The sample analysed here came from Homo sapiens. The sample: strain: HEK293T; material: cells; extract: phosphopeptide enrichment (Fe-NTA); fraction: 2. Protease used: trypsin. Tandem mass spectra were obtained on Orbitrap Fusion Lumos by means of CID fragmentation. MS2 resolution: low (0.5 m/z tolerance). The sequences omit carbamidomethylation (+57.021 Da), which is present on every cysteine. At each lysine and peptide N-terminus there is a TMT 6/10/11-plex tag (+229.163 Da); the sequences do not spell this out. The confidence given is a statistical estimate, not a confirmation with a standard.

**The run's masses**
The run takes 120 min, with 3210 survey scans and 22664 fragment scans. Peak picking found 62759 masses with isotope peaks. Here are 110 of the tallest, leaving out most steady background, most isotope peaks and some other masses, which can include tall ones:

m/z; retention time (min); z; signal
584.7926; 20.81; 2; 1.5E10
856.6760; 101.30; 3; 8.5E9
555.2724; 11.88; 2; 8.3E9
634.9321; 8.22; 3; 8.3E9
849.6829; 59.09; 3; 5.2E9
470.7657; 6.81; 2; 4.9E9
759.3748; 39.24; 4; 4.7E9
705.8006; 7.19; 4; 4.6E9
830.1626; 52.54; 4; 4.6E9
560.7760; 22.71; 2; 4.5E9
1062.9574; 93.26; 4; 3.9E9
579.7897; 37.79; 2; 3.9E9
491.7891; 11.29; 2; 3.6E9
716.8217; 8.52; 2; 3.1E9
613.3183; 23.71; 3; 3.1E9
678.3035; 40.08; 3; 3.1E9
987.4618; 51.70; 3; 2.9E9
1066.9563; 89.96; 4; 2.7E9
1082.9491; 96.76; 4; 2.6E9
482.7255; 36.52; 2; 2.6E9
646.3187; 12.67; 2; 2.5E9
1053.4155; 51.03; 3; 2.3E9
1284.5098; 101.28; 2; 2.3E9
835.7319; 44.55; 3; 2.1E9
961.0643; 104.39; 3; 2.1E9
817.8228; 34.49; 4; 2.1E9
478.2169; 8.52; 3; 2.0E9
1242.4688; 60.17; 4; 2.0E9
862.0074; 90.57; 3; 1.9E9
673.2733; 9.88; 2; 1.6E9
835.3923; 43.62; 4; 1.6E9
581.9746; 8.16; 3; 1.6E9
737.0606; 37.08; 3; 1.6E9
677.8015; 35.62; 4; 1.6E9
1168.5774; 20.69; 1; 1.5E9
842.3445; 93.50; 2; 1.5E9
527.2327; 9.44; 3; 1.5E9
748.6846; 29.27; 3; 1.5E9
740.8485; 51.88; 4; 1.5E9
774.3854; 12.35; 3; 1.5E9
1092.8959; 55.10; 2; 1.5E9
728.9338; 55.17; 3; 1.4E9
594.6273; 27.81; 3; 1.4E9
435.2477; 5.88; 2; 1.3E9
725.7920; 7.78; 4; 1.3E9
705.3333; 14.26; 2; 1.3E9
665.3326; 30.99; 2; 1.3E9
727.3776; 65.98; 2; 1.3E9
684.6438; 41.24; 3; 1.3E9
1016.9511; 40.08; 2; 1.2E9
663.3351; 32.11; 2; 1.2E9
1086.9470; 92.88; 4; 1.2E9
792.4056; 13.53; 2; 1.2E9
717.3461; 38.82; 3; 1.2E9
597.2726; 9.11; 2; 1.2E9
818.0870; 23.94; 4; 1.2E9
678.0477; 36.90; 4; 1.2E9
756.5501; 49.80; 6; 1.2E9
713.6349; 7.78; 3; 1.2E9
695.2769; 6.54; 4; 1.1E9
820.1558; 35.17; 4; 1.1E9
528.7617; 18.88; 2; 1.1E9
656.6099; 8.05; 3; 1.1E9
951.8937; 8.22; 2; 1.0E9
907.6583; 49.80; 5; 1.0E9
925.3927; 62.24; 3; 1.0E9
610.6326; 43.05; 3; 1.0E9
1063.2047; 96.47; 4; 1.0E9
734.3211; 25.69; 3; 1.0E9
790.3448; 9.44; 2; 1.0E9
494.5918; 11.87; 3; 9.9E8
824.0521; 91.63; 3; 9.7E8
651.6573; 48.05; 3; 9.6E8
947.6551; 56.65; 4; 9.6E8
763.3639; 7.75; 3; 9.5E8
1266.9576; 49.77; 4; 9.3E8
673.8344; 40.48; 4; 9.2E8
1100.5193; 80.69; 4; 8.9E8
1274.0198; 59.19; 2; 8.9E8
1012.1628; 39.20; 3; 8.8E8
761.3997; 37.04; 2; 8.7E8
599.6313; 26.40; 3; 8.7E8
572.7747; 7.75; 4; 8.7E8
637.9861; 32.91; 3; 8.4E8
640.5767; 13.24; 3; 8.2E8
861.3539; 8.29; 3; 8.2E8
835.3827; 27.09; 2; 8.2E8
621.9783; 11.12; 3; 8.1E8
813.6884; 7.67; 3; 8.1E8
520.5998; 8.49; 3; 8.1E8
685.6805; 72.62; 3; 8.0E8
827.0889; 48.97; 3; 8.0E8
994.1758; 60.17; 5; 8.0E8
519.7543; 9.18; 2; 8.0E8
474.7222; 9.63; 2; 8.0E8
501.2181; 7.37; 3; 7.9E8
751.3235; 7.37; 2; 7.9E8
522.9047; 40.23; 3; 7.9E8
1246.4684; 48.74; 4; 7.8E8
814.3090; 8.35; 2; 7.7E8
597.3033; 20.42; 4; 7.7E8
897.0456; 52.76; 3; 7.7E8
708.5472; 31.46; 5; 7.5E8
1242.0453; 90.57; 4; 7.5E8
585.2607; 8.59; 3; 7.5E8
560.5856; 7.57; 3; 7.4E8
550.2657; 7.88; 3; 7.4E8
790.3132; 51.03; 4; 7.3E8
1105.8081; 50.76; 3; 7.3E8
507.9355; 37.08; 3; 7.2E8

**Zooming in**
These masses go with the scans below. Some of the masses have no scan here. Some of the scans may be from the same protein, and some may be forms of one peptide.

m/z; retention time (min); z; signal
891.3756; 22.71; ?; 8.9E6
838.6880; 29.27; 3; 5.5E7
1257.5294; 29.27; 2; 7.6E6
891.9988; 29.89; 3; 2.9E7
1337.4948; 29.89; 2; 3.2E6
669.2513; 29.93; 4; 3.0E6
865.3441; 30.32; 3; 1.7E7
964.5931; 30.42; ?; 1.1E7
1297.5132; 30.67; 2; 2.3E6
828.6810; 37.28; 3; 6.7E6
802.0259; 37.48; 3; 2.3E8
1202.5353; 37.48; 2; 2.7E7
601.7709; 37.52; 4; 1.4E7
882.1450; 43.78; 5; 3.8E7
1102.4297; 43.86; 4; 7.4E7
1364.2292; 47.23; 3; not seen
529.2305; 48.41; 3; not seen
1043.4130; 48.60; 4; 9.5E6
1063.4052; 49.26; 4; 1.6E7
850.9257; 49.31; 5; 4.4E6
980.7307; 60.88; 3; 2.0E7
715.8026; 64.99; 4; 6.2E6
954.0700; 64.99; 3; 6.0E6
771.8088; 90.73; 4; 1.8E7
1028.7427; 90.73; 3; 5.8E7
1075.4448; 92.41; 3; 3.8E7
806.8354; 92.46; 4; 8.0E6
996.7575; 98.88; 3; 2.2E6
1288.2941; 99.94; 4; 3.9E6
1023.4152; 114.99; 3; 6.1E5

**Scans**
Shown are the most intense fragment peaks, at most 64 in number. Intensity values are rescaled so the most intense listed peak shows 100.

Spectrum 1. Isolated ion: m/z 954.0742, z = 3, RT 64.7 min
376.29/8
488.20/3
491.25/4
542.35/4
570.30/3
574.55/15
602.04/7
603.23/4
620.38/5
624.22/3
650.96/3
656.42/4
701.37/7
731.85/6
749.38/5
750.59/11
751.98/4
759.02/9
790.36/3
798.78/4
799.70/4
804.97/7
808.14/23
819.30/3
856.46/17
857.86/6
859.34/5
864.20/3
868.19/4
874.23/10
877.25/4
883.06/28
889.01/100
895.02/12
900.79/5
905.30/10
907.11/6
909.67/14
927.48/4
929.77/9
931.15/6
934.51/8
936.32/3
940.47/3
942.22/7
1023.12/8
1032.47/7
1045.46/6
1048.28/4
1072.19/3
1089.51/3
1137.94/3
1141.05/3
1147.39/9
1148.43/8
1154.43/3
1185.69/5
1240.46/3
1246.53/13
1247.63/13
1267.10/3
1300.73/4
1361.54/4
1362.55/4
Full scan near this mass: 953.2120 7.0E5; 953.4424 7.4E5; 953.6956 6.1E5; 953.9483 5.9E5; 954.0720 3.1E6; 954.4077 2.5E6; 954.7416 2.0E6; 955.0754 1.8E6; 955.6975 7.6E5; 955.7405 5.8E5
Putative peptide: NVVNYDNVVDTGS[+79.9663]ET[+79.9663]DEEDK (very likely, 90%); or NVVNYDNVVDT[+79.9663]GSET[+79.9663]DEEDK (long shot, 10%)
Localization is not certain.
Labelled peaks, taking the likeliest candidate:
376.29: y1
491.25: y2
620.38: y3
749.38: y4
1045.46: y6
750.59: y10++
808.14: y11++
907.11: y13++
542.35: b3
656.42: b4
934.51: b6
574.55: b8++
1246.53: b9
731.85: b11++
650.96: y9-H3PO4++
701.37: y10-H3PO4++
759.02: y11-H3PO4++

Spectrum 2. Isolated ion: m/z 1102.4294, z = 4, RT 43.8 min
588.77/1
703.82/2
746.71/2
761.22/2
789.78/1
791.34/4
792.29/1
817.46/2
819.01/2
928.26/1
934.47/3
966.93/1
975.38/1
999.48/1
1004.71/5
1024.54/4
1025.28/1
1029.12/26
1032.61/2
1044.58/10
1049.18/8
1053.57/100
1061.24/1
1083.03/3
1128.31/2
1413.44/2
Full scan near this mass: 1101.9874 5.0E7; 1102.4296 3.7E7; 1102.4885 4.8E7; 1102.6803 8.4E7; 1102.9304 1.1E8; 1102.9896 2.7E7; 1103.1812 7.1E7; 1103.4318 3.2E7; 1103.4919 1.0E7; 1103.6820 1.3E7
Putative peptide: ALEQQEAES[+79.9663]DS[+79.9663]S[+79.9663]DT[+79.9663]EEKDDDDDDEEDVGKR (likely, 80%)
Labelled peaks:
703.82: y10++
746.71: y15+++
1044.58: y7-NH3
817.46: y17-H3PO4+++

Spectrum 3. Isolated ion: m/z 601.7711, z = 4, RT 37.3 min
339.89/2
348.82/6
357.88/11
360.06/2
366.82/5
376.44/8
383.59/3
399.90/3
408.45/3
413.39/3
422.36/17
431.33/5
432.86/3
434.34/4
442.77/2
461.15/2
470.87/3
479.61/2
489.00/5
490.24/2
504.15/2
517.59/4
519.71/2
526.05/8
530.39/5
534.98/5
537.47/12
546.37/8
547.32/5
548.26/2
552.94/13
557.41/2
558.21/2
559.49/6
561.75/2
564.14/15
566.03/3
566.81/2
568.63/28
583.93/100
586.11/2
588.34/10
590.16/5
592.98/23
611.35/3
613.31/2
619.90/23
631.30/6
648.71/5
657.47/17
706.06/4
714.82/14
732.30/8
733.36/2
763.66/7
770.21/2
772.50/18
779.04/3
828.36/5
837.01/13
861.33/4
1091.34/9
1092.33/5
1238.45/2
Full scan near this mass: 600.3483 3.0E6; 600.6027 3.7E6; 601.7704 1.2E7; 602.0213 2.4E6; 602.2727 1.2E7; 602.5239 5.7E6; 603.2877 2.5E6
Putative peptide: EGNTTEDDFPSS[+79.9663]PGNGNK (very likely, 95%); or EGNTTEDDFPS[+79.9663]SPGNGNK (long shot, 5%)
Localization is not certain.
Labelled peaks, taking the likeliest candidate:
376.44: y1
583.93: y9++
657.47: y10++
714.82: y11++
772.50: y12++
837.01: y13++
631.30: b4
732.30: b5
861.33: b6
1091.34: b8
1238.45: b9
619.90: b9++
442.77: y7-H3PO4++
613.31: b4-H2O
733.36: b5 iso1
1092.33: b8 iso1

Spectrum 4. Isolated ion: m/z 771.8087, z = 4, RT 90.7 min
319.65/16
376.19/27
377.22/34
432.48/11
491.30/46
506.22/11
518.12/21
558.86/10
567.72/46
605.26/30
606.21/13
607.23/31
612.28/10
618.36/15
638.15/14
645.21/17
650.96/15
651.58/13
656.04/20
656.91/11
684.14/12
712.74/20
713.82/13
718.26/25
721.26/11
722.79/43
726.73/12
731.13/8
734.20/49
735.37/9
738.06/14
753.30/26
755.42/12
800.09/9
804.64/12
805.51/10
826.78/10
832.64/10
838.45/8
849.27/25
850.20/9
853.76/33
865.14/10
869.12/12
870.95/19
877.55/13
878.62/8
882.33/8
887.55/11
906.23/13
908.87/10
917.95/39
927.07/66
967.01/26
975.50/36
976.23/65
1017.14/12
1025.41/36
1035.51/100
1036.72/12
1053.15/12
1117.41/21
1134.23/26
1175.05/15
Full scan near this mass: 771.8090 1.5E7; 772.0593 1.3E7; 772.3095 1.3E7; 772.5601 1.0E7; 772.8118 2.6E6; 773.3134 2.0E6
Putative peptide: EFVEDGEVDES[+79.9663]DIS[+79.9663]DFEDM[+15.9949]DK (near certain, 99%)
Labelled peaks:
376.19: y1
491.30: y2
638.15: y3
319.65: y3++
753.30: y4
377.22: y4++
882.33: y5
712.74: y9++
853.76: y11++
975.50: y13++
1025.41: y14++
506.22: b2
605.26: b3
734.20: b4
849.27: b5
906.23: b6
1035.51: b7
887.55: b13++
607.23: y8-H3PO4++
721.26: y10-H3PO4++
927.07: y13-H3PO4++
838.45: b13-H3PO4++
1053.15: b16-H3PO4++
1175.05: b18-H3PO4++
606.21: b3 iso1
735.37: b4 iso1
850.20: b5 iso1

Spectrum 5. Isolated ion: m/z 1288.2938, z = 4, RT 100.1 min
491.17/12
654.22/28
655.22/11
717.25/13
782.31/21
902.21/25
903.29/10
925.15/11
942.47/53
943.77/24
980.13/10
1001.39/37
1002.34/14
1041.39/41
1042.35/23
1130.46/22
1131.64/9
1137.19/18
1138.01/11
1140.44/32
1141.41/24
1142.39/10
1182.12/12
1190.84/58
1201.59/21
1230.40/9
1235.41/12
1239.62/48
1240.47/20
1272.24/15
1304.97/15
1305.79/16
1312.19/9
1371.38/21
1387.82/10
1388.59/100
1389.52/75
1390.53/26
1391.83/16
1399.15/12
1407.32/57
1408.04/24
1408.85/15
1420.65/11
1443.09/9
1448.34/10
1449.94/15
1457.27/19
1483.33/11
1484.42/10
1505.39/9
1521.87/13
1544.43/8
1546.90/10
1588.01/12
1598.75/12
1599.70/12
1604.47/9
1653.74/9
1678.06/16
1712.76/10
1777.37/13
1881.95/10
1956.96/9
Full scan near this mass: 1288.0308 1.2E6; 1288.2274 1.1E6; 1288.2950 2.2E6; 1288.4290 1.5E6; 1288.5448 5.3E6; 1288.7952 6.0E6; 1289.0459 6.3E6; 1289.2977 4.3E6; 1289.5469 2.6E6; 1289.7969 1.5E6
Putative peptide: DGAEDGQVEEEPLNS[+79.9663]EDDVS[+79.9663]DEEGQELFDTENVVVCQYDK (likely, 70%); or DGAEDGQVEEEPLNS[+79.9663]EDDVSDEEGQELFDT[+79.9663]ENVVVCQYDK (long shot, 10%); or DGAEDGQVEEEPLNSEDDVS[+79.9663]DEEGQELFDT[+79.9663]ENVVVCQYDK (long shot, 5%)
Localization is not certain.
Labelled peaks, taking the likeliest candidate:
491.17: y2
654.22: y3
782.31: y4
942.47: y5
1041.39: y6
1140.44: y7
1239.62: y8
980.13: y14++
1137.19: y17++
1201.59: y18++
1407.32: y21++
1881.95: y29++
717.25: b5
902.21: b7
1001.39: b8
1130.46: b9
1388.59: b11
1598.75: b13
1712.76: b14
1483.33: b25-H3PO4++
1604.47: b27-H3PO4++
1678.06: b28-H3PO4++
1956.96: b33-H3PO4++
655.22: y3 iso1
903.29: b7 iso1
1002.34: b8 iso1
1042.35: y6 iso1
1131.64: b9 iso1
1141.41: y7 iso1
1240.47: y8 iso1
1389.52: b11 iso1
1599.70: b13 iso1

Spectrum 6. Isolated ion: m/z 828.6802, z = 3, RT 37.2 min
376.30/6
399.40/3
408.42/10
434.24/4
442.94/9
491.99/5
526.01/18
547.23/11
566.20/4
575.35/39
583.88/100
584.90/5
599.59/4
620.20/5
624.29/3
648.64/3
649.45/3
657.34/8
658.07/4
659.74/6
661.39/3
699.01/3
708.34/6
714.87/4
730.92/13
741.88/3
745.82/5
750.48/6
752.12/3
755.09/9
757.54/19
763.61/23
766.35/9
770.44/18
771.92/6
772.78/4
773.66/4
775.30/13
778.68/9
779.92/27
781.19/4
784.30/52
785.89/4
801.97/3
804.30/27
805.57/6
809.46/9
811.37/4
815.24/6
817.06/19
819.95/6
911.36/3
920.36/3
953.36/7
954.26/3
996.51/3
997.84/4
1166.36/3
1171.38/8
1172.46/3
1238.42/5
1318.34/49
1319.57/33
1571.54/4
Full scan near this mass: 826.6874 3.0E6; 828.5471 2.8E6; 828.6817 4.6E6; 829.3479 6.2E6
Relative to scan 3, the neutral mass is about 79.96 Da heavier. The peaks in common include scan 3's y1, y9++, y10++ and y11++. Shifted by that mass: that scan's b8 to 1171.38, b9 to 1318.34.
Putative peptide: EGNT[+79.9663]TEDDFPSS[+79.9663]PGNGNK (toss-up, 50%); or EGNTT[+79.9663]EDDFPSS[+79.9663]PGNGNK (toss-up, 45%)
Localization is not certain.
Labelled peaks, taking the likeliest candidate:
376.30: y1
547.23: y3
661.39: y4
815.24: y6
408.42: y6++
1166.36: y9
583.88: y9++
657.34: y10++
714.87: y11++
1171.38: b8
1318.34: b9
708.34: b10++
997.84: b16++
442.94: y7-H3PO4++
1571.54: b12-H3PO4
920.36: b15-H3PO4++
784.30: a5
763.61: y12-H2O++ or y12-NH3++
1172.46: b8 iso1

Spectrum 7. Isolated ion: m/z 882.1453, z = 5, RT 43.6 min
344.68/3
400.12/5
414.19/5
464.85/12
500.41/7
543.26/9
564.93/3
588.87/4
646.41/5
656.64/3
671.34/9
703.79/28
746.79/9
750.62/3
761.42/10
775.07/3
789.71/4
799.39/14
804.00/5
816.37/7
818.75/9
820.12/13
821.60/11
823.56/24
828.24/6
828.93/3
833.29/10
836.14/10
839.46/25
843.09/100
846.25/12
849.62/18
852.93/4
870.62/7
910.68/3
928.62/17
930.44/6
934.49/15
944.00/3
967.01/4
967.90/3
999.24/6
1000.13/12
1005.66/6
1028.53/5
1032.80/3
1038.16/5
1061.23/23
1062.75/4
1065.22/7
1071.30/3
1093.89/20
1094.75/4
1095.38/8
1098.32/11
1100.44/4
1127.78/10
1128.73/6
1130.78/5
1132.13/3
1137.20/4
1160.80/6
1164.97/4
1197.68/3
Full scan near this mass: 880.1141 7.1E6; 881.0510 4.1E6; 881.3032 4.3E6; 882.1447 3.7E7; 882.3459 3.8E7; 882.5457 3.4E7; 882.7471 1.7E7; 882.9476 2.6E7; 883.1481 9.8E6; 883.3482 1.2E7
Putative peptide: ALEQQEAES[+79.9663]DS[+79.9663]S[+79.9663]DT[+79.9663]EEKDDDDDDEEDVGKR (very likely, 95%)
Labelled peaks:
344.68: y4++
588.87: y8++
646.41: y9++
703.79: y10++
761.42: y11++
818.75: y12++
746.79: y15+++
1093.89: y22+++
414.19: b2
543.26: b3
671.34: b4
799.39: b5
464.85: b6++

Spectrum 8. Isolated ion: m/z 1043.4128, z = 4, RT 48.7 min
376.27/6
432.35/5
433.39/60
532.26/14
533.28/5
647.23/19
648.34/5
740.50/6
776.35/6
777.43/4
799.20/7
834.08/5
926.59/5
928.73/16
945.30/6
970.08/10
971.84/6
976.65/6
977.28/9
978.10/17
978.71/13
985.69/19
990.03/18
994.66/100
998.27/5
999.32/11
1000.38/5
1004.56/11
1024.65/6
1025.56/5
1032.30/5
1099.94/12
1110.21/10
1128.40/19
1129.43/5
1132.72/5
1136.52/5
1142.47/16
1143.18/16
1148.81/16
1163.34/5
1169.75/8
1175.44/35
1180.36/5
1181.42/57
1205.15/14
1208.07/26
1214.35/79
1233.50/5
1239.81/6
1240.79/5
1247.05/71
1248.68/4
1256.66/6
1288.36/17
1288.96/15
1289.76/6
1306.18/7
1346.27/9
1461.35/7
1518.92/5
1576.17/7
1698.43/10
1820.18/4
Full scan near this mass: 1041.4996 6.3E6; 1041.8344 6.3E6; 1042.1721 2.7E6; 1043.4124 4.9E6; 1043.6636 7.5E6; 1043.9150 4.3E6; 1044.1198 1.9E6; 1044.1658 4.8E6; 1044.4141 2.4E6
Putative peptide: ALEQQEAES[+79.9663]DS[+79.9663]S[+79.9663]DTEEKDDDDDDEEDVGK (toss-up, 40%); or ALEQQEAES[+79.9663]DS[+79.9663]SDT[+79.9663]EEKDDDDDDEEDVGK (long shot, 25%); or ALEQQEAES[+79.9663]DSS[+79.9663]DT[+79.9663]EEKDDDDDDEEDVGK (long shot, 20%); or ALEQQEAESDS[+79.9663]S[+79.9663]DT[+79.9663]EEKDDDDDDEEDVGK (long shot, 10%)
Localization is not certain.
Labelled peaks, taking the likeliest candidate:
376.27: y1
433.39: y2
532.26: y3
647.23: y4
776.35: y5
977.28: y13++
1214.35: y17++
799.20: b5
999.32: b7
1128.40: b8
1110.21: b16++
1288.36: b17++
1346.27: b18++
1576.17: b22++
1698.43: b24++
1820.18: b26++
1233.50: y9-NH3
1205.15: y17-H2O++
1248.68: y18-H3PO4++
971.84: b14-H2O++
1239.81: b17-H3PO4++
1247.05: y27-H2O+++ or b27+++
533.28: y3 iso1
648.34: y4 iso1
1000.38: b7 iso1
1129.43: b8 iso1

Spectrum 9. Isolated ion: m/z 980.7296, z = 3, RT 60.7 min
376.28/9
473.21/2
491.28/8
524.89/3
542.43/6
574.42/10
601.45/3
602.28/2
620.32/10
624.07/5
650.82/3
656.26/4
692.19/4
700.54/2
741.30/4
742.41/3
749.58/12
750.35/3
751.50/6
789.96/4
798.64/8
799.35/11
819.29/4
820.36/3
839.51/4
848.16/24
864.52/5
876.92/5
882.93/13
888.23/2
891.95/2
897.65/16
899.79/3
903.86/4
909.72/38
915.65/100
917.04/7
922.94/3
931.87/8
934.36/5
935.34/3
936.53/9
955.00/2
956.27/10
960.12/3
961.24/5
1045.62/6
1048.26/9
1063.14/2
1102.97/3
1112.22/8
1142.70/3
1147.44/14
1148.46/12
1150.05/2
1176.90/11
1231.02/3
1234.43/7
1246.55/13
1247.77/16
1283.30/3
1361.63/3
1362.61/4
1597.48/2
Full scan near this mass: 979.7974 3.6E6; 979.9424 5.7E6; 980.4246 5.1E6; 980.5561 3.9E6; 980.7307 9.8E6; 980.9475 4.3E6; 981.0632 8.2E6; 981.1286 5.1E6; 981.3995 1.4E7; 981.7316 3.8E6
Relative to scan 1, this peptide measures about 79.97 Da heavier. The peaks in common include that scan's b4, b6, b8++, b9, y1, y2, y3 and y4.
Putative peptide: NVVNYDNVVDT[+79.9663]GS[+79.9663]ET[+79.9663]DEEDK (near certain, 98%)
Labelled peaks:
376.28: y1
491.28: y2
620.32: y3
749.58: y4
864.52: y5
542.43: b3
656.26: b4
819.29: b5
934.36: b6
1048.26: b7
1147.44: b8
574.42: b8++
1246.55: b9
1361.63: b10
473.21: y2-H2O
650.82: y9-H3PO4++
741.30: y10-H3PO4++
955.00: y14-H3PO4++
751.50: b12-H3PO4++
1112.22: b17-H3PO4++
1176.90: b18-H3PO4++
848.16: y11++ or y12-H3PO4++
897.65: y12++ or y13-H3PO4++
935.34: b6 iso1
1148.46: b8 iso1

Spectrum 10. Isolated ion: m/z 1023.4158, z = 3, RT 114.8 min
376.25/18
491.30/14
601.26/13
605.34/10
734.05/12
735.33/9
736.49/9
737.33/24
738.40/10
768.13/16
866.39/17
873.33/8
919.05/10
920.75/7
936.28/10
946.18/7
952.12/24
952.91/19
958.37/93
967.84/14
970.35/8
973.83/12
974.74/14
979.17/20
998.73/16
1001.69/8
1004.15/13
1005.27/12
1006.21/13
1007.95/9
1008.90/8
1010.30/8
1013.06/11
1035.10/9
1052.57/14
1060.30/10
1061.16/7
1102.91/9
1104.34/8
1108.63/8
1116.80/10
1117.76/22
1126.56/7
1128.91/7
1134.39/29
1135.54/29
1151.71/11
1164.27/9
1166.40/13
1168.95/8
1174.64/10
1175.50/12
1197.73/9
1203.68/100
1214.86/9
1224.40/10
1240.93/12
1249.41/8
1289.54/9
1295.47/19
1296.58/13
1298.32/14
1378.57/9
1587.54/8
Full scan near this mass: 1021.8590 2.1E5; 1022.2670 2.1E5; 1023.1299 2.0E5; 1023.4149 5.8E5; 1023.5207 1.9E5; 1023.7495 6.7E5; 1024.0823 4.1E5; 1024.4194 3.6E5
Compared with scan 4, this peptide measures about 15.98 Da lighter. Recurring here: that scan's b3, y1 and y2. Moved by the same mass, divided by the ion's charge: scan 4's y4 to 737.33, y5 to 866.39, y13++ to 967.84.
Putative peptide: EFVEDGEVDES[+79.9663]DIS[+79.9663]DFEDMDK (near certain, 99%)
Labelled peaks:
376.25: y1
491.30: y2
737.33: y4
866.39: y5
1295.47: y8
967.84: y13++
605.34: b3
1134.39: b8
1249.41: b9
1378.57: b10
1166.40: b17++
1289.54: b19++
919.05: y13-H3PO4++
1117.76: b17-H3PO4++
1240.93: b19-H3PO4++
738.40: y4 iso1
1296.58: y8 iso1

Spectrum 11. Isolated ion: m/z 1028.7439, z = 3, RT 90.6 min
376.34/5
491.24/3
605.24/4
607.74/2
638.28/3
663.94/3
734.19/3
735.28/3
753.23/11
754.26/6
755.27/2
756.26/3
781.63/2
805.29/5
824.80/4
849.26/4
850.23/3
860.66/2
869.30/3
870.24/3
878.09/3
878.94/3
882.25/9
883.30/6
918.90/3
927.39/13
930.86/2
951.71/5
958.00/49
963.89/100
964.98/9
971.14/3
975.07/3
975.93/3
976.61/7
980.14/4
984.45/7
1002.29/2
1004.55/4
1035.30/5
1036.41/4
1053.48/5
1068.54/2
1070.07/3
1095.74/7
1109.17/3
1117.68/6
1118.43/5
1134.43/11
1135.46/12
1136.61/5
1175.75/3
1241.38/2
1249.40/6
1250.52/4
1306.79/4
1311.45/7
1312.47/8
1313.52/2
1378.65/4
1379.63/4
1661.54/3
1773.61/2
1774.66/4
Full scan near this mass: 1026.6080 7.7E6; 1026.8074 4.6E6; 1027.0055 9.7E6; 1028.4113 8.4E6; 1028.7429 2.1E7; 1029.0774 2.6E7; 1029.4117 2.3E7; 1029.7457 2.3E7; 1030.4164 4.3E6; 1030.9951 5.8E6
The same neutral mass as scan 4, in a different charge state and at about the same time. Recurring here: scan 4's b5, b7, y1, y2, y3, y4, y5 and y13++.
Putative peptide: EFVEDGEVDES[+79.9663]DIS[+79.9663]DFEDM[+15.9949]DK (near certain, 99%)
Labelled peaks:
376.34: y1
491.24: y2
638.28: y3
753.23: y4
882.25: y5
1311.45: y8
975.93: y13++
1175.75: y17++
605.24: b3
734.19: b4
849.26: b5
1035.30: b7
1134.43: b8
1249.40: b9
1378.65: b10
1773.61: b13
735.28: y4-H2O
663.94: y9-H3PO4++
869.30: y12-H3PO4++
781.63: b12-H3PO4++
754.26: y4 iso1
883.30: y5 iso1
1250.52: b9 iso1
1379.63: b10 iso1

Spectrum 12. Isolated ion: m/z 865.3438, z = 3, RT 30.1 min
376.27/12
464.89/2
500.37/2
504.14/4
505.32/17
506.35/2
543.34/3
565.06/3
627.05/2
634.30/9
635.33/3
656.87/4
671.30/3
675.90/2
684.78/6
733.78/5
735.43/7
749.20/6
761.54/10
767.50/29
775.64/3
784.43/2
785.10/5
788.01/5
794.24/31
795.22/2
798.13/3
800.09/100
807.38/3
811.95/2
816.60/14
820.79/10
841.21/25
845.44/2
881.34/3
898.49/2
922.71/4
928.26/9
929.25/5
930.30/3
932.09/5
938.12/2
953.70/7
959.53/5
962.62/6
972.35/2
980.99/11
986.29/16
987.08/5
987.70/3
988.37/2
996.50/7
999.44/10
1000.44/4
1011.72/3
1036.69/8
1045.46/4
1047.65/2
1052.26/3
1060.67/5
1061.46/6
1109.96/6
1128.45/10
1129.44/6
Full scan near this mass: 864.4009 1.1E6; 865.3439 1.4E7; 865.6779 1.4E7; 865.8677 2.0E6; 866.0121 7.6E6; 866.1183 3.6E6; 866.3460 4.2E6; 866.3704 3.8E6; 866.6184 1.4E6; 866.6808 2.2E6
Putative peptide: ALEQQEAES[+79.9663]DS[+79.9663]S[+79.9663]DTEEK (very likely, 95%)
Labelled peaks:
376.27: y1
505.32: y2
634.30: y3
735.43: y4
733.78: y9++
543.34: b3
671.30: b4
928.26: b6
999.44: b7
1128.45: b8
980.99: b14++
684.78: y9-H3PO4++
749.20: y10-H3PO4++
656.87: b10-H3PO4++
881.34: b13-H3PO4++
996.50: b15-H3PO4++
506.35: y2 iso1
635.33: y3 iso1
929.25: b6 iso1
1129.44: b8 iso1

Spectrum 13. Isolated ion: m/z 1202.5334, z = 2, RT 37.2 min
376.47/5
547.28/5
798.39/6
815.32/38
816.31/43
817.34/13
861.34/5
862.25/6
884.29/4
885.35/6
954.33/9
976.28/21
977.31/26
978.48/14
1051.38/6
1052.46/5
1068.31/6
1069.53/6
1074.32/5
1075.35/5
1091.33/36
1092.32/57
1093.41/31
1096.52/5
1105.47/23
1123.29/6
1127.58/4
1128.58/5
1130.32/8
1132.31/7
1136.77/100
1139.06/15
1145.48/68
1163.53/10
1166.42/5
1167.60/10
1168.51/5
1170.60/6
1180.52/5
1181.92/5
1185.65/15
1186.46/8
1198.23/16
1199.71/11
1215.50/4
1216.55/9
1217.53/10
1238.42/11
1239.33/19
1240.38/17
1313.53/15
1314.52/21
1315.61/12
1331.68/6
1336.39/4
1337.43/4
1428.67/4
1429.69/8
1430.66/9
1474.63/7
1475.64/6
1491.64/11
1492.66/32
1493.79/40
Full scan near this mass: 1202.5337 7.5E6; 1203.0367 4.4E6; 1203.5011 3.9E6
The same neutral mass as scan 3, at another charge and at about the same time. Recurring here: scan 3's b6, b8 and b9.
Putative peptide: EGNTTEDDFPSS[+79.9663]PGNGNK (very likely, 90%); or EGNTTEDDFPS[+79.9663]SPGNGNK (long shot, 10%)
Localization is not certain.
Labelled peaks, taking the likeliest candidate:
547.28: y3
815.32: y6
1069.53: y8
1166.42: y9
1313.53: y10
861.34: b6
976.28: b7
1091.33: b8
1238.42: b9
798.39: y6-NH3
884.29: y7-H3PO4
1051.38: y8-H2O
1068.31: y9-H3PO4
1215.50: y10-H3PO4
1074.32: b8-NH3
1491.64: b12-H3PO4

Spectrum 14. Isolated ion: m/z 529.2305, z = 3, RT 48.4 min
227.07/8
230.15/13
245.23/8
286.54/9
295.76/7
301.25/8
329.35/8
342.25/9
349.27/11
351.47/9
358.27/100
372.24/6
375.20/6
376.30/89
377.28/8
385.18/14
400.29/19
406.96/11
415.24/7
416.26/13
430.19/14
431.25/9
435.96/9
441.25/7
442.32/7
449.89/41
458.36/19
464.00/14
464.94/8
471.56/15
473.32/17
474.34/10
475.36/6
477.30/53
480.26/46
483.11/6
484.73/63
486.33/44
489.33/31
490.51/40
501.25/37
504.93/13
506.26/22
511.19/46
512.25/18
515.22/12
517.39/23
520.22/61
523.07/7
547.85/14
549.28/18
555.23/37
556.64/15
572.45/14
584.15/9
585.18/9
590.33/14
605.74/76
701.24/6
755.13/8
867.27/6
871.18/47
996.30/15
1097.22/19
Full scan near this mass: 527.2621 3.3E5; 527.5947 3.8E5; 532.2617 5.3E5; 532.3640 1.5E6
Putative peptide: not identified

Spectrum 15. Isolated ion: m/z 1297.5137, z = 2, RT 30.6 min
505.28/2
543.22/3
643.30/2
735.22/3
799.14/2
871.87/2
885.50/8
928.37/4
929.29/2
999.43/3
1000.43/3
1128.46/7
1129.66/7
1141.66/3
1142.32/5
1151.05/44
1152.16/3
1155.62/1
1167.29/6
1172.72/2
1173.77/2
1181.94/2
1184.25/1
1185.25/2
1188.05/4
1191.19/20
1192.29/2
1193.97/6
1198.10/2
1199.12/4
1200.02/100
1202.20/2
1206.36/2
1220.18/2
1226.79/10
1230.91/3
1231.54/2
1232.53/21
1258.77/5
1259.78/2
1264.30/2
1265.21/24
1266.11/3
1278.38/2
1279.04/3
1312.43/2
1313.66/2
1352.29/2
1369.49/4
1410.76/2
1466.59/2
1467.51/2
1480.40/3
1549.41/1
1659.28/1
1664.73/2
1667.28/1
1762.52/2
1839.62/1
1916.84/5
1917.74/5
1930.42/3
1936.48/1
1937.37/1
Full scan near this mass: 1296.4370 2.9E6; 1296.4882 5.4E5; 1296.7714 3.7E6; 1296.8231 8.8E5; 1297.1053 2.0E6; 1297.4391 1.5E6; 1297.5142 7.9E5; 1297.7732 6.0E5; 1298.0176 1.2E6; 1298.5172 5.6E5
Putative peptide: ALEQQEAES[+79.9663]DS[+79.9663]S[+79.9663]DTEEK (long shot, 30%); or ALEQQEAES[+79.9663]DSS[+79.9663]DT[+79.9663]EEK (long shot, 20%); or ALEQQEAES[+79.9663]DS[+79.9663]SDT[+79.9663]EEK (long shot, 10%); or ALEQQEAESDS[+79.9663]S[+79.9663]DT[+79.9663]EEK (long shot, 5%)
Localization is not certain.
Labelled peaks, taking the likeliest candidate:
505.28: y2
735.22: y4
543.22: b3
928.37: b6
1128.46: b8
1167.29: y7-NH3
1312.43: b10-H3PO4
929.29: b6 iso1

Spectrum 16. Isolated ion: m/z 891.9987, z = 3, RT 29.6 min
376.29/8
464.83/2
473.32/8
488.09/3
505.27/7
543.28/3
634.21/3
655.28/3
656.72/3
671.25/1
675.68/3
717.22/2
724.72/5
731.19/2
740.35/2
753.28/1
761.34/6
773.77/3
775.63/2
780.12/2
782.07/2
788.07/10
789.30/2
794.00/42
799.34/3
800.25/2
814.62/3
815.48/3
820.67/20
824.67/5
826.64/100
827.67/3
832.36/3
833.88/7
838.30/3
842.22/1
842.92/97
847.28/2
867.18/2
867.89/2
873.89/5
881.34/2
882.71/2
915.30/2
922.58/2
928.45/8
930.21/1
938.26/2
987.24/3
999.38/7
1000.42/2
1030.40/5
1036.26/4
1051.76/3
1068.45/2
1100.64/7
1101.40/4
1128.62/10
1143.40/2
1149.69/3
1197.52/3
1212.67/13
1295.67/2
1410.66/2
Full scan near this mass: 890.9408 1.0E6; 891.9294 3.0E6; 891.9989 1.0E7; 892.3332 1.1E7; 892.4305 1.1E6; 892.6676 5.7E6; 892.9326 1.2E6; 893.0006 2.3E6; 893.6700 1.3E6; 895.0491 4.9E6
Against scan 12, the neutral mass is about 79.96 Da heavier. The peaks in common include scan 12's b3, b6, b8, y1, y2 and y3. Shifted by that mass, divided by the ion's charge: that scan's y9++ to 773.77.
Putative peptide: ALEQQEAES[+79.9663]DS[+79.9663]S[+79.9663]DT[+79.9663]EEK (very likely, 90%)
Labelled peaks:
376.29: y1
505.27: y2
634.21: y3
773.77: y9++
838.30: y10++
873.89: y11++
543.28: b3
799.34: b5
928.45: b6
1128.62: b8
832.36: y5-H3PO4
724.72: y9-H3PO4++
824.67: y11-H3PO4++
1197.52: b9-H3PO4
656.72: b10-H3PO4++
1036.26: b15-H3PO4++
800.25: b5 iso1

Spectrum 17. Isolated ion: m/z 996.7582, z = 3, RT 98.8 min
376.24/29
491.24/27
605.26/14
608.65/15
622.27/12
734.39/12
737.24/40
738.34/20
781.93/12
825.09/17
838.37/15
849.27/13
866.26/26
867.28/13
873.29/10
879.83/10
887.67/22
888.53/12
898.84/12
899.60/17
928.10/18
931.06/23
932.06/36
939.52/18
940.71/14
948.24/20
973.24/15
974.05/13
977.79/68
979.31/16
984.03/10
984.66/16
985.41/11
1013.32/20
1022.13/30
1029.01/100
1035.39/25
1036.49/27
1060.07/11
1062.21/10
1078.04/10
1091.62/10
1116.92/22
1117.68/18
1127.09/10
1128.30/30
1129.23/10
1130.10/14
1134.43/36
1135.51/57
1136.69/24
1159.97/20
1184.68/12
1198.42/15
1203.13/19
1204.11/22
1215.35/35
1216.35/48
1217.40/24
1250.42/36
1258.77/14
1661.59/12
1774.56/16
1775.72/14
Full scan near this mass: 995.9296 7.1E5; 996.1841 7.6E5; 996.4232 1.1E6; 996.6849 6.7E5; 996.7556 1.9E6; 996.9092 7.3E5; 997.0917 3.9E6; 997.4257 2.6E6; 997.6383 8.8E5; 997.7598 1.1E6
Against scan 10, the neutral mass is about 79.97 Da lighter. Shared peaks include scan 10's b3, b8, y1, y2, y4 and y5. Shifted by that mass: scan 10's y8 to 1215.35.
Putative peptide: EFVEDGEVDES[+79.9663]DISDFEDMDK (near certain, 98%)
Labelled peaks:
376.24: y1
491.24: y2
622.27: y3
737.24: y4
866.26: y5
1013.32: y6
1215.35: y8
977.79: y14++
605.26: b3
734.39: b4
849.27: b5
1035.39: b7
1134.43: b8
931.06: b14++
1198.42: y8-NH3
781.93: b12-H3PO4++
838.37: b13-H3PO4++
939.52: b15-H3PO4++
979.31: b15-H2O++
1128.30: y7 or y17++
738.34: y4 iso1
867.28: y5 iso1

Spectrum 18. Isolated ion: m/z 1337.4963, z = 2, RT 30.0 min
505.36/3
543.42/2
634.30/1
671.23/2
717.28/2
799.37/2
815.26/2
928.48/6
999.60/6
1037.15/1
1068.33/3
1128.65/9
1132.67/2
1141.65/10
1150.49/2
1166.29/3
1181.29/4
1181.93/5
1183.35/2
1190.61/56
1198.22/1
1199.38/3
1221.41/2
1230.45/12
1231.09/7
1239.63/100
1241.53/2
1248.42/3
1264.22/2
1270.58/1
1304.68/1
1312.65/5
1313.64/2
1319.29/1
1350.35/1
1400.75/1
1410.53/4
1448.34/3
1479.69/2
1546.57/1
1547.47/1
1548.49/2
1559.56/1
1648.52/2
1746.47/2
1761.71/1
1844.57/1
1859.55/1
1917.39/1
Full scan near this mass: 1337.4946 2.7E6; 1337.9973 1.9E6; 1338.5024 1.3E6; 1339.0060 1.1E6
Same neutral mass as scan 16, at another charge and at about the same time. Recurring here: that scan's b3, b6, b8, y2 and y3.
Putative peptide: ALEQQEAES[+79.9663]DS[+79.9663]S[+79.9663]DT[+79.9663]EEK (near certain, 98%)
Labelled peaks:
505.36: y2
634.30: y3
815.26: y4
1264.22: y7
543.42: b3
928.48: b6
1128.65: b8
1410.53: b10
1166.29: y7-H3PO4
1448.34: y9-H3PO4
1648.52: y11-H3PO4
1312.65: b10-H3PO4
1479.69: b11-H3PO4
1761.71: b13-H3PO4
1313.64: b10-H3PO4 iso1

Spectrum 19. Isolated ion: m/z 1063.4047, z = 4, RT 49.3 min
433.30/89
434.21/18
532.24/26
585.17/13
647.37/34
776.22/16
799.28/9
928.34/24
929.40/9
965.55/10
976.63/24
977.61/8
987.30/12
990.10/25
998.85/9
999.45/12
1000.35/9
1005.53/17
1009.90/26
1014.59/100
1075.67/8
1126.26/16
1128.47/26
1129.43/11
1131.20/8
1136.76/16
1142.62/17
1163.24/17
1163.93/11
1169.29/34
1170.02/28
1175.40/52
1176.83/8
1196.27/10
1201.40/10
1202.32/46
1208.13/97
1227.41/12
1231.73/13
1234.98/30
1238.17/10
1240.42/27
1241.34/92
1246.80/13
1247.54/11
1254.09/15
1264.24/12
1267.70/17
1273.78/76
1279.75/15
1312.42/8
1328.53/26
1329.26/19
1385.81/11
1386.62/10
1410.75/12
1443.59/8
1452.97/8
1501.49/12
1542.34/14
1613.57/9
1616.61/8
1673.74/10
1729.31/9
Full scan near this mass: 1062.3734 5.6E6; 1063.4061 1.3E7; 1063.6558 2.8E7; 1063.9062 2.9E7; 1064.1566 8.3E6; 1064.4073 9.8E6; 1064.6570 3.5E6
Compared with scan 16, the neutral mass is about 1576.62 Da heavier. The peaks in common include scan 16's b5, b6 and b8.
Putative peptide: ALEQQEAES[+79.9663]DS[+79.9663]S[+79.9663]DT[+79.9663]EEKDDDDDDEEDVGK (very likely, 95%)
Labelled peaks:
433.30: y2
532.24: y3
647.37: y4
776.22: y5
1196.27: y16++
1254.09: y17++
799.28: b5
928.34: b6
999.45: b7
1128.47: b8
1385.81: b18++
1443.59: b19++
1501.49: b20++
1673.74: b23++
1075.67: y23-H3PO4+++
1312.42: b10-H3PO4
1279.75: b17-H3PO4++ or y27+++
1328.53: b17++ or y18-H2O++
434.21: y2 iso1
929.40: b6 iso1
1000.35: b7 iso1
1129.43: b8 iso1

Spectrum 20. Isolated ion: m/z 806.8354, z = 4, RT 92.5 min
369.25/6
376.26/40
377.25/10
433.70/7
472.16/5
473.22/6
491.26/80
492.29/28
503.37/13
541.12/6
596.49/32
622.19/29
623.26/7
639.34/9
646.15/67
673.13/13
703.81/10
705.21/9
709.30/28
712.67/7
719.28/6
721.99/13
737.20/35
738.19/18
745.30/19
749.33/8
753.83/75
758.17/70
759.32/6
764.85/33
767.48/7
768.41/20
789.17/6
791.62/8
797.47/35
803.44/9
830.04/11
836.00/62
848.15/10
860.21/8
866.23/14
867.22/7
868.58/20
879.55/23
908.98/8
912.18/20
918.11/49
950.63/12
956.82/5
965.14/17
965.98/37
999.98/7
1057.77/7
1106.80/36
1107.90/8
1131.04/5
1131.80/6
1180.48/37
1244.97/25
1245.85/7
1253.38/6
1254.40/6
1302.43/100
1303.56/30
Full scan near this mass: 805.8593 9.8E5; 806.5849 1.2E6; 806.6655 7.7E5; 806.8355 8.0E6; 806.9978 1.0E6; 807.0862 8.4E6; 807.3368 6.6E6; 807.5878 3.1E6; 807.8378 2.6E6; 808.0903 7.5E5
Compared with scan 10, this peptide measures about 156.09 Da heavier. Recurring here: that scan's y1, y2, y4 and y5.
Putative peptide: REFVEDGEVDES[+79.9663]DIS[+79.9663]DFEDMDK (near certain, 99%)
Labelled peaks:
376.26: y1
491.26: y2
622.19: y3
737.20: y4
369.25: y4++
866.23: y5
433.70: y5++
503.37: b6++
596.49: b8++
646.15: b9++
703.81: b10++
908.98: b13++
965.14: b14++
1106.80: b16++
1244.97: b18++
1302.43: b19++
473.22: y2-H2O
719.28: y4-H2O
860.21: b13-H3PO4++
999.98: b15-H3PO4++
1057.77: b16-H3PO4++
1131.04: b17-H3PO4++
1253.38: b19-H3PO4++
377.25: y1 iso1
492.29: y2 iso1
623.26: y3 iso1
738.19: y4 iso1
867.22: y5 iso1

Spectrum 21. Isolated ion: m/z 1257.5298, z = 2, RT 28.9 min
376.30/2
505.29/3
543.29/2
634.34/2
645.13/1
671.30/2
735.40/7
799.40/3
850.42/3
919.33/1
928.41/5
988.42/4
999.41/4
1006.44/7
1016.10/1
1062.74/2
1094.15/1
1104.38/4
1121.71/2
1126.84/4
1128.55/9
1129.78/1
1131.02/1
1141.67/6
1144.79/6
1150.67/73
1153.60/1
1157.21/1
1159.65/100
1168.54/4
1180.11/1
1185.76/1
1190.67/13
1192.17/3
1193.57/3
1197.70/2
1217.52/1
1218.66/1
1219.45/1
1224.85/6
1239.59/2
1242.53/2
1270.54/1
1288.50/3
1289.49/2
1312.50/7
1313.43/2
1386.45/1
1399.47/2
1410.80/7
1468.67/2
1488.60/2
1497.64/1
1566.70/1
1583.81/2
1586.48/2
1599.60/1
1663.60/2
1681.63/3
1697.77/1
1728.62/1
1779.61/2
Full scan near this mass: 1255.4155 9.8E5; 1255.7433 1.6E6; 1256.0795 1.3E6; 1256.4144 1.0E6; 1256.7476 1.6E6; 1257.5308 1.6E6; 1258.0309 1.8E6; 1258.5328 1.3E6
Against scan 12, this peptide measures about 79.96 Da lighter. The peaks in common include that scan's b3, b4, b6, b8, y2, y3 and y4.
Putative peptide: ALEQQEAES[+79.9663]DSS[+79.9663]DTEEK (very likely, 95%)
Labelled peaks:
505.29: y2
634.34: y3
735.40: y4
850.42: y5
1104.38: y7
543.29: b3
671.30: b4
799.40: b5
928.41: b6
1128.55: b8
1779.61: b13
1006.44: y7-H3PO4
1288.50: y9-H3PO4
1488.60: y11-H3PO4
1197.70: b9-H3PO4
1312.50: b10-H3PO4
1566.70: b12-H3PO4
1681.63: b13-H3PO4
1289.49: y9-H3PO4 iso1
1313.43: b10-H3PO4 iso1

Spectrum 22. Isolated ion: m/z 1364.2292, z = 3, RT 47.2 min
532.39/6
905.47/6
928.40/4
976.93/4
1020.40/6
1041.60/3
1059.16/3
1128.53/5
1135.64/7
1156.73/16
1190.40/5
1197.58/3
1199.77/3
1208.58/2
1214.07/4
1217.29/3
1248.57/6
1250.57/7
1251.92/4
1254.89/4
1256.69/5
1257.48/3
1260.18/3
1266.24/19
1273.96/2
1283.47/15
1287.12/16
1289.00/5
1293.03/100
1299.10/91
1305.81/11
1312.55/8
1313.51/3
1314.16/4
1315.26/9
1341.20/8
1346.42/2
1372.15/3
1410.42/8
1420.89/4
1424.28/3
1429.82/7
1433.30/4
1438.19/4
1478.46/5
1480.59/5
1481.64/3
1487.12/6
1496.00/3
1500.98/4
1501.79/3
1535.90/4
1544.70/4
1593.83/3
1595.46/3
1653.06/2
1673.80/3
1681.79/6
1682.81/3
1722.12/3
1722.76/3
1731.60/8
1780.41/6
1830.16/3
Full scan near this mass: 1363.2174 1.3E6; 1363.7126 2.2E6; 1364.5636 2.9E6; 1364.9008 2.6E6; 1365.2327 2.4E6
Relative to scan 19, the neutral mass is about 159.92 Da lighter. The peaks in common include scan 19's b6, b8 and y3. Moved by the same mass, divided by the ion's charge: that scan's b18++ to 1305.81, b23++ to 1593.83.
Putative peptide: ALEQQEAES[+79.9663]DS[+79.9663]SDTEEKDDDDDDEEDVGK (likely, 70%); or ALEQQEAES[+79.9663]DSS[+79.9663]DTEEKDDDDDDEEDVGK (long shot, 20%)
Localization is not certain.
Labelled peaks, taking the likeliest candidate:
532.39: y3
905.47: y6
1020.40: y7
1135.64: y8
1250.57: y9
1480.59: y11
976.93: y13++
1041.60: y14++
1156.73: y16++
1214.07: y17++
1341.20: y19++
928.40: b6
1128.53: b8
1305.81: b18++
1593.83: b23++
1722.76: b25++
1433.30: y21-H3PO4++
1197.58: b9-H3PO4
1312.55: b10-H3PO4
1681.79: b13-H3PO4
1199.77: b17-H3PO4++
1372.15: b20-H3PO4++
1429.82: b21-H3PO4++
1487.12: b22-H3PO4++
1544.70: b23-H3PO4++
1673.80: b25-H3PO4++
1313.51: b10-H3PO4 iso1
1481.64: y11 iso1
1682.81: b13-H3PO4 iso1

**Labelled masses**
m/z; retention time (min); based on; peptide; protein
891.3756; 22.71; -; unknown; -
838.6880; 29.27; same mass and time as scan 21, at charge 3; ALEQQEAES[+79.9663]DSS[+79.9663]DTEEK; MAK16
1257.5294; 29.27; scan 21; ALEQQEAES[+79.9663]DSS[+79.9663]DTEEK; MAK16
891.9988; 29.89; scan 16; ALEQQEAES[+79.9663]DS[+79.9663]S[+79.9663]DT[+79.9663]EEK; MAK16
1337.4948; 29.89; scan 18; ALEQQEAES[+79.9663]DS[+79.9663]S[+79.9663]DT[+79.9663]EEK; MAK16
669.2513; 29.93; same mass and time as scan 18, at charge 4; ALEQQEAES[+79.9663]DS[+79.9663]S[+79.9663]DT[+79.9663]EEK; MAK16
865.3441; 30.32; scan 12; ALEQQEAES[+79.9663]DS[+79.9663]S[+79.9663]DTEEK; MAK16
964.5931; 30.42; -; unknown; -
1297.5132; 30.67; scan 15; ALEQQEAES[+79.9663]DS[+79.9663]S[+79.9663]DTEEK (only a guess); MAK16, if the peptide is right
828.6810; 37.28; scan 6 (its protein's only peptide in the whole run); EGNT[+79.9663]TEDDFPSS[+79.9663]PGNGNK (site uncertain); WTAP (rests on one peptide)
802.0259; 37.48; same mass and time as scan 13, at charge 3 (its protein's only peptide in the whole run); EGNTTEDDFPSS[+79.9663]PGNGNK (site uncertain); WTAP (rests on one peptide)
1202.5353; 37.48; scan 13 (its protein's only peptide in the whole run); EGNTTEDDFPSS[+79.9663]PGNGNK (site uncertain); WTAP (rests on one peptide)
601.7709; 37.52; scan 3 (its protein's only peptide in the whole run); EGNTTEDDFPSS[+79.9663]PGNGNK (site uncertain); WTAP (rests on one peptide)
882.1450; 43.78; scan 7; ALEQQEAES[+79.9663]DS[+79.9663]S[+79.9663]DT[+79.9663]EEKDDDDDDEEDVGKR; MAK16
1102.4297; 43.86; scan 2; ALEQQEAES[+79.9663]DS[+79.9663]S[+79.9663]DT[+79.9663]EEKDDDDDDEEDVGKR (uncertain); MAK16, if the peptide is right
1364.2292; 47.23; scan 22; ALEQQEAES[+79.9663]DS[+79.9663]SDTEEKDDDDDDEEDVGK (site uncertain); MAK16
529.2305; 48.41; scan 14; unknown; -
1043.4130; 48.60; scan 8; ALEQQEAES[+79.9663]DS[+79.9663]S[+79.9663]DTEEKDDDDDDEEDVGK (site uncertain); MAK16
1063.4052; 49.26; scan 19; ALEQQEAES[+79.9663]DS[+79.9663]S[+79.9663]DT[+79.9663]EEKDDDDDDEEDVGK; MAK16
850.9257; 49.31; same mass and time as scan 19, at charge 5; ALEQQEAES[+79.9663]DS[+79.9663]S[+79.9663]DT[+79.9663]EEKDDDDDDEEDVGK; MAK16
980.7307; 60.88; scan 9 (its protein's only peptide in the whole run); NVVNYDNVVDT[+79.9663]GS[+79.9663]ET[+79.9663]DEEDK; ZEB2 (rests on one peptide)
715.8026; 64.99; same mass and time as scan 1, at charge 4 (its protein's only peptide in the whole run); NVVNYDNVVDTGS[+79.9663]ET[+79.9663]DEEDK (site uncertain); ZEB2 (rests on one peptide)
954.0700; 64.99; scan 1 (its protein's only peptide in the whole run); NVVNYDNVVDTGS[+79.9663]ET[+79.9663]DEEDK (site uncertain); ZEB2 (rests on one peptide)
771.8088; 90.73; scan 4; EFVEDGEVDES[+79.9663]DIS[+79.9663]DFEDM[+15.9949]DK; MAK16
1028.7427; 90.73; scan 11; EFVEDGEVDES[+79.9663]DIS[+79.9663]DFEDM[+15.9949]DK; MAK16
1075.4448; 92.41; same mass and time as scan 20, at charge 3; REFVEDGEVDES[+79.9663]DIS[+79.9663]DFEDMDK; MAK16
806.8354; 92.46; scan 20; REFVEDGEVDES[+79.9663]DIS[+79.9663]DFEDMDK; MAK16
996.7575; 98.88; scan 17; EFVEDGEVDES[+79.9663]DISDFEDMDK; MAK16
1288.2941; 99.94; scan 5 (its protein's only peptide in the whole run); DGAEDGQVEEEPLNS[+79.9663]EDDVS[+79.9663]DEEGQELFDTENVVVCQYDK (site uncertain); GTF2A1 (rests on one peptide)
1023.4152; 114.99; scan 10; EFVEDGEVDES[+79.9663]DIS[+79.9663]DFEDMDK; MAK16

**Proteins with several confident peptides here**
- Scans 4, 7, 8, 10, 11, 12, 16, 17, 18, 19, 20, 21 and 22: 5 peptides of Protein MAK16 homolog (MAK16, Q9BXY0). These scans cover residues 189-239 of its 300 residues. Scans 2 and 15 may belong here too.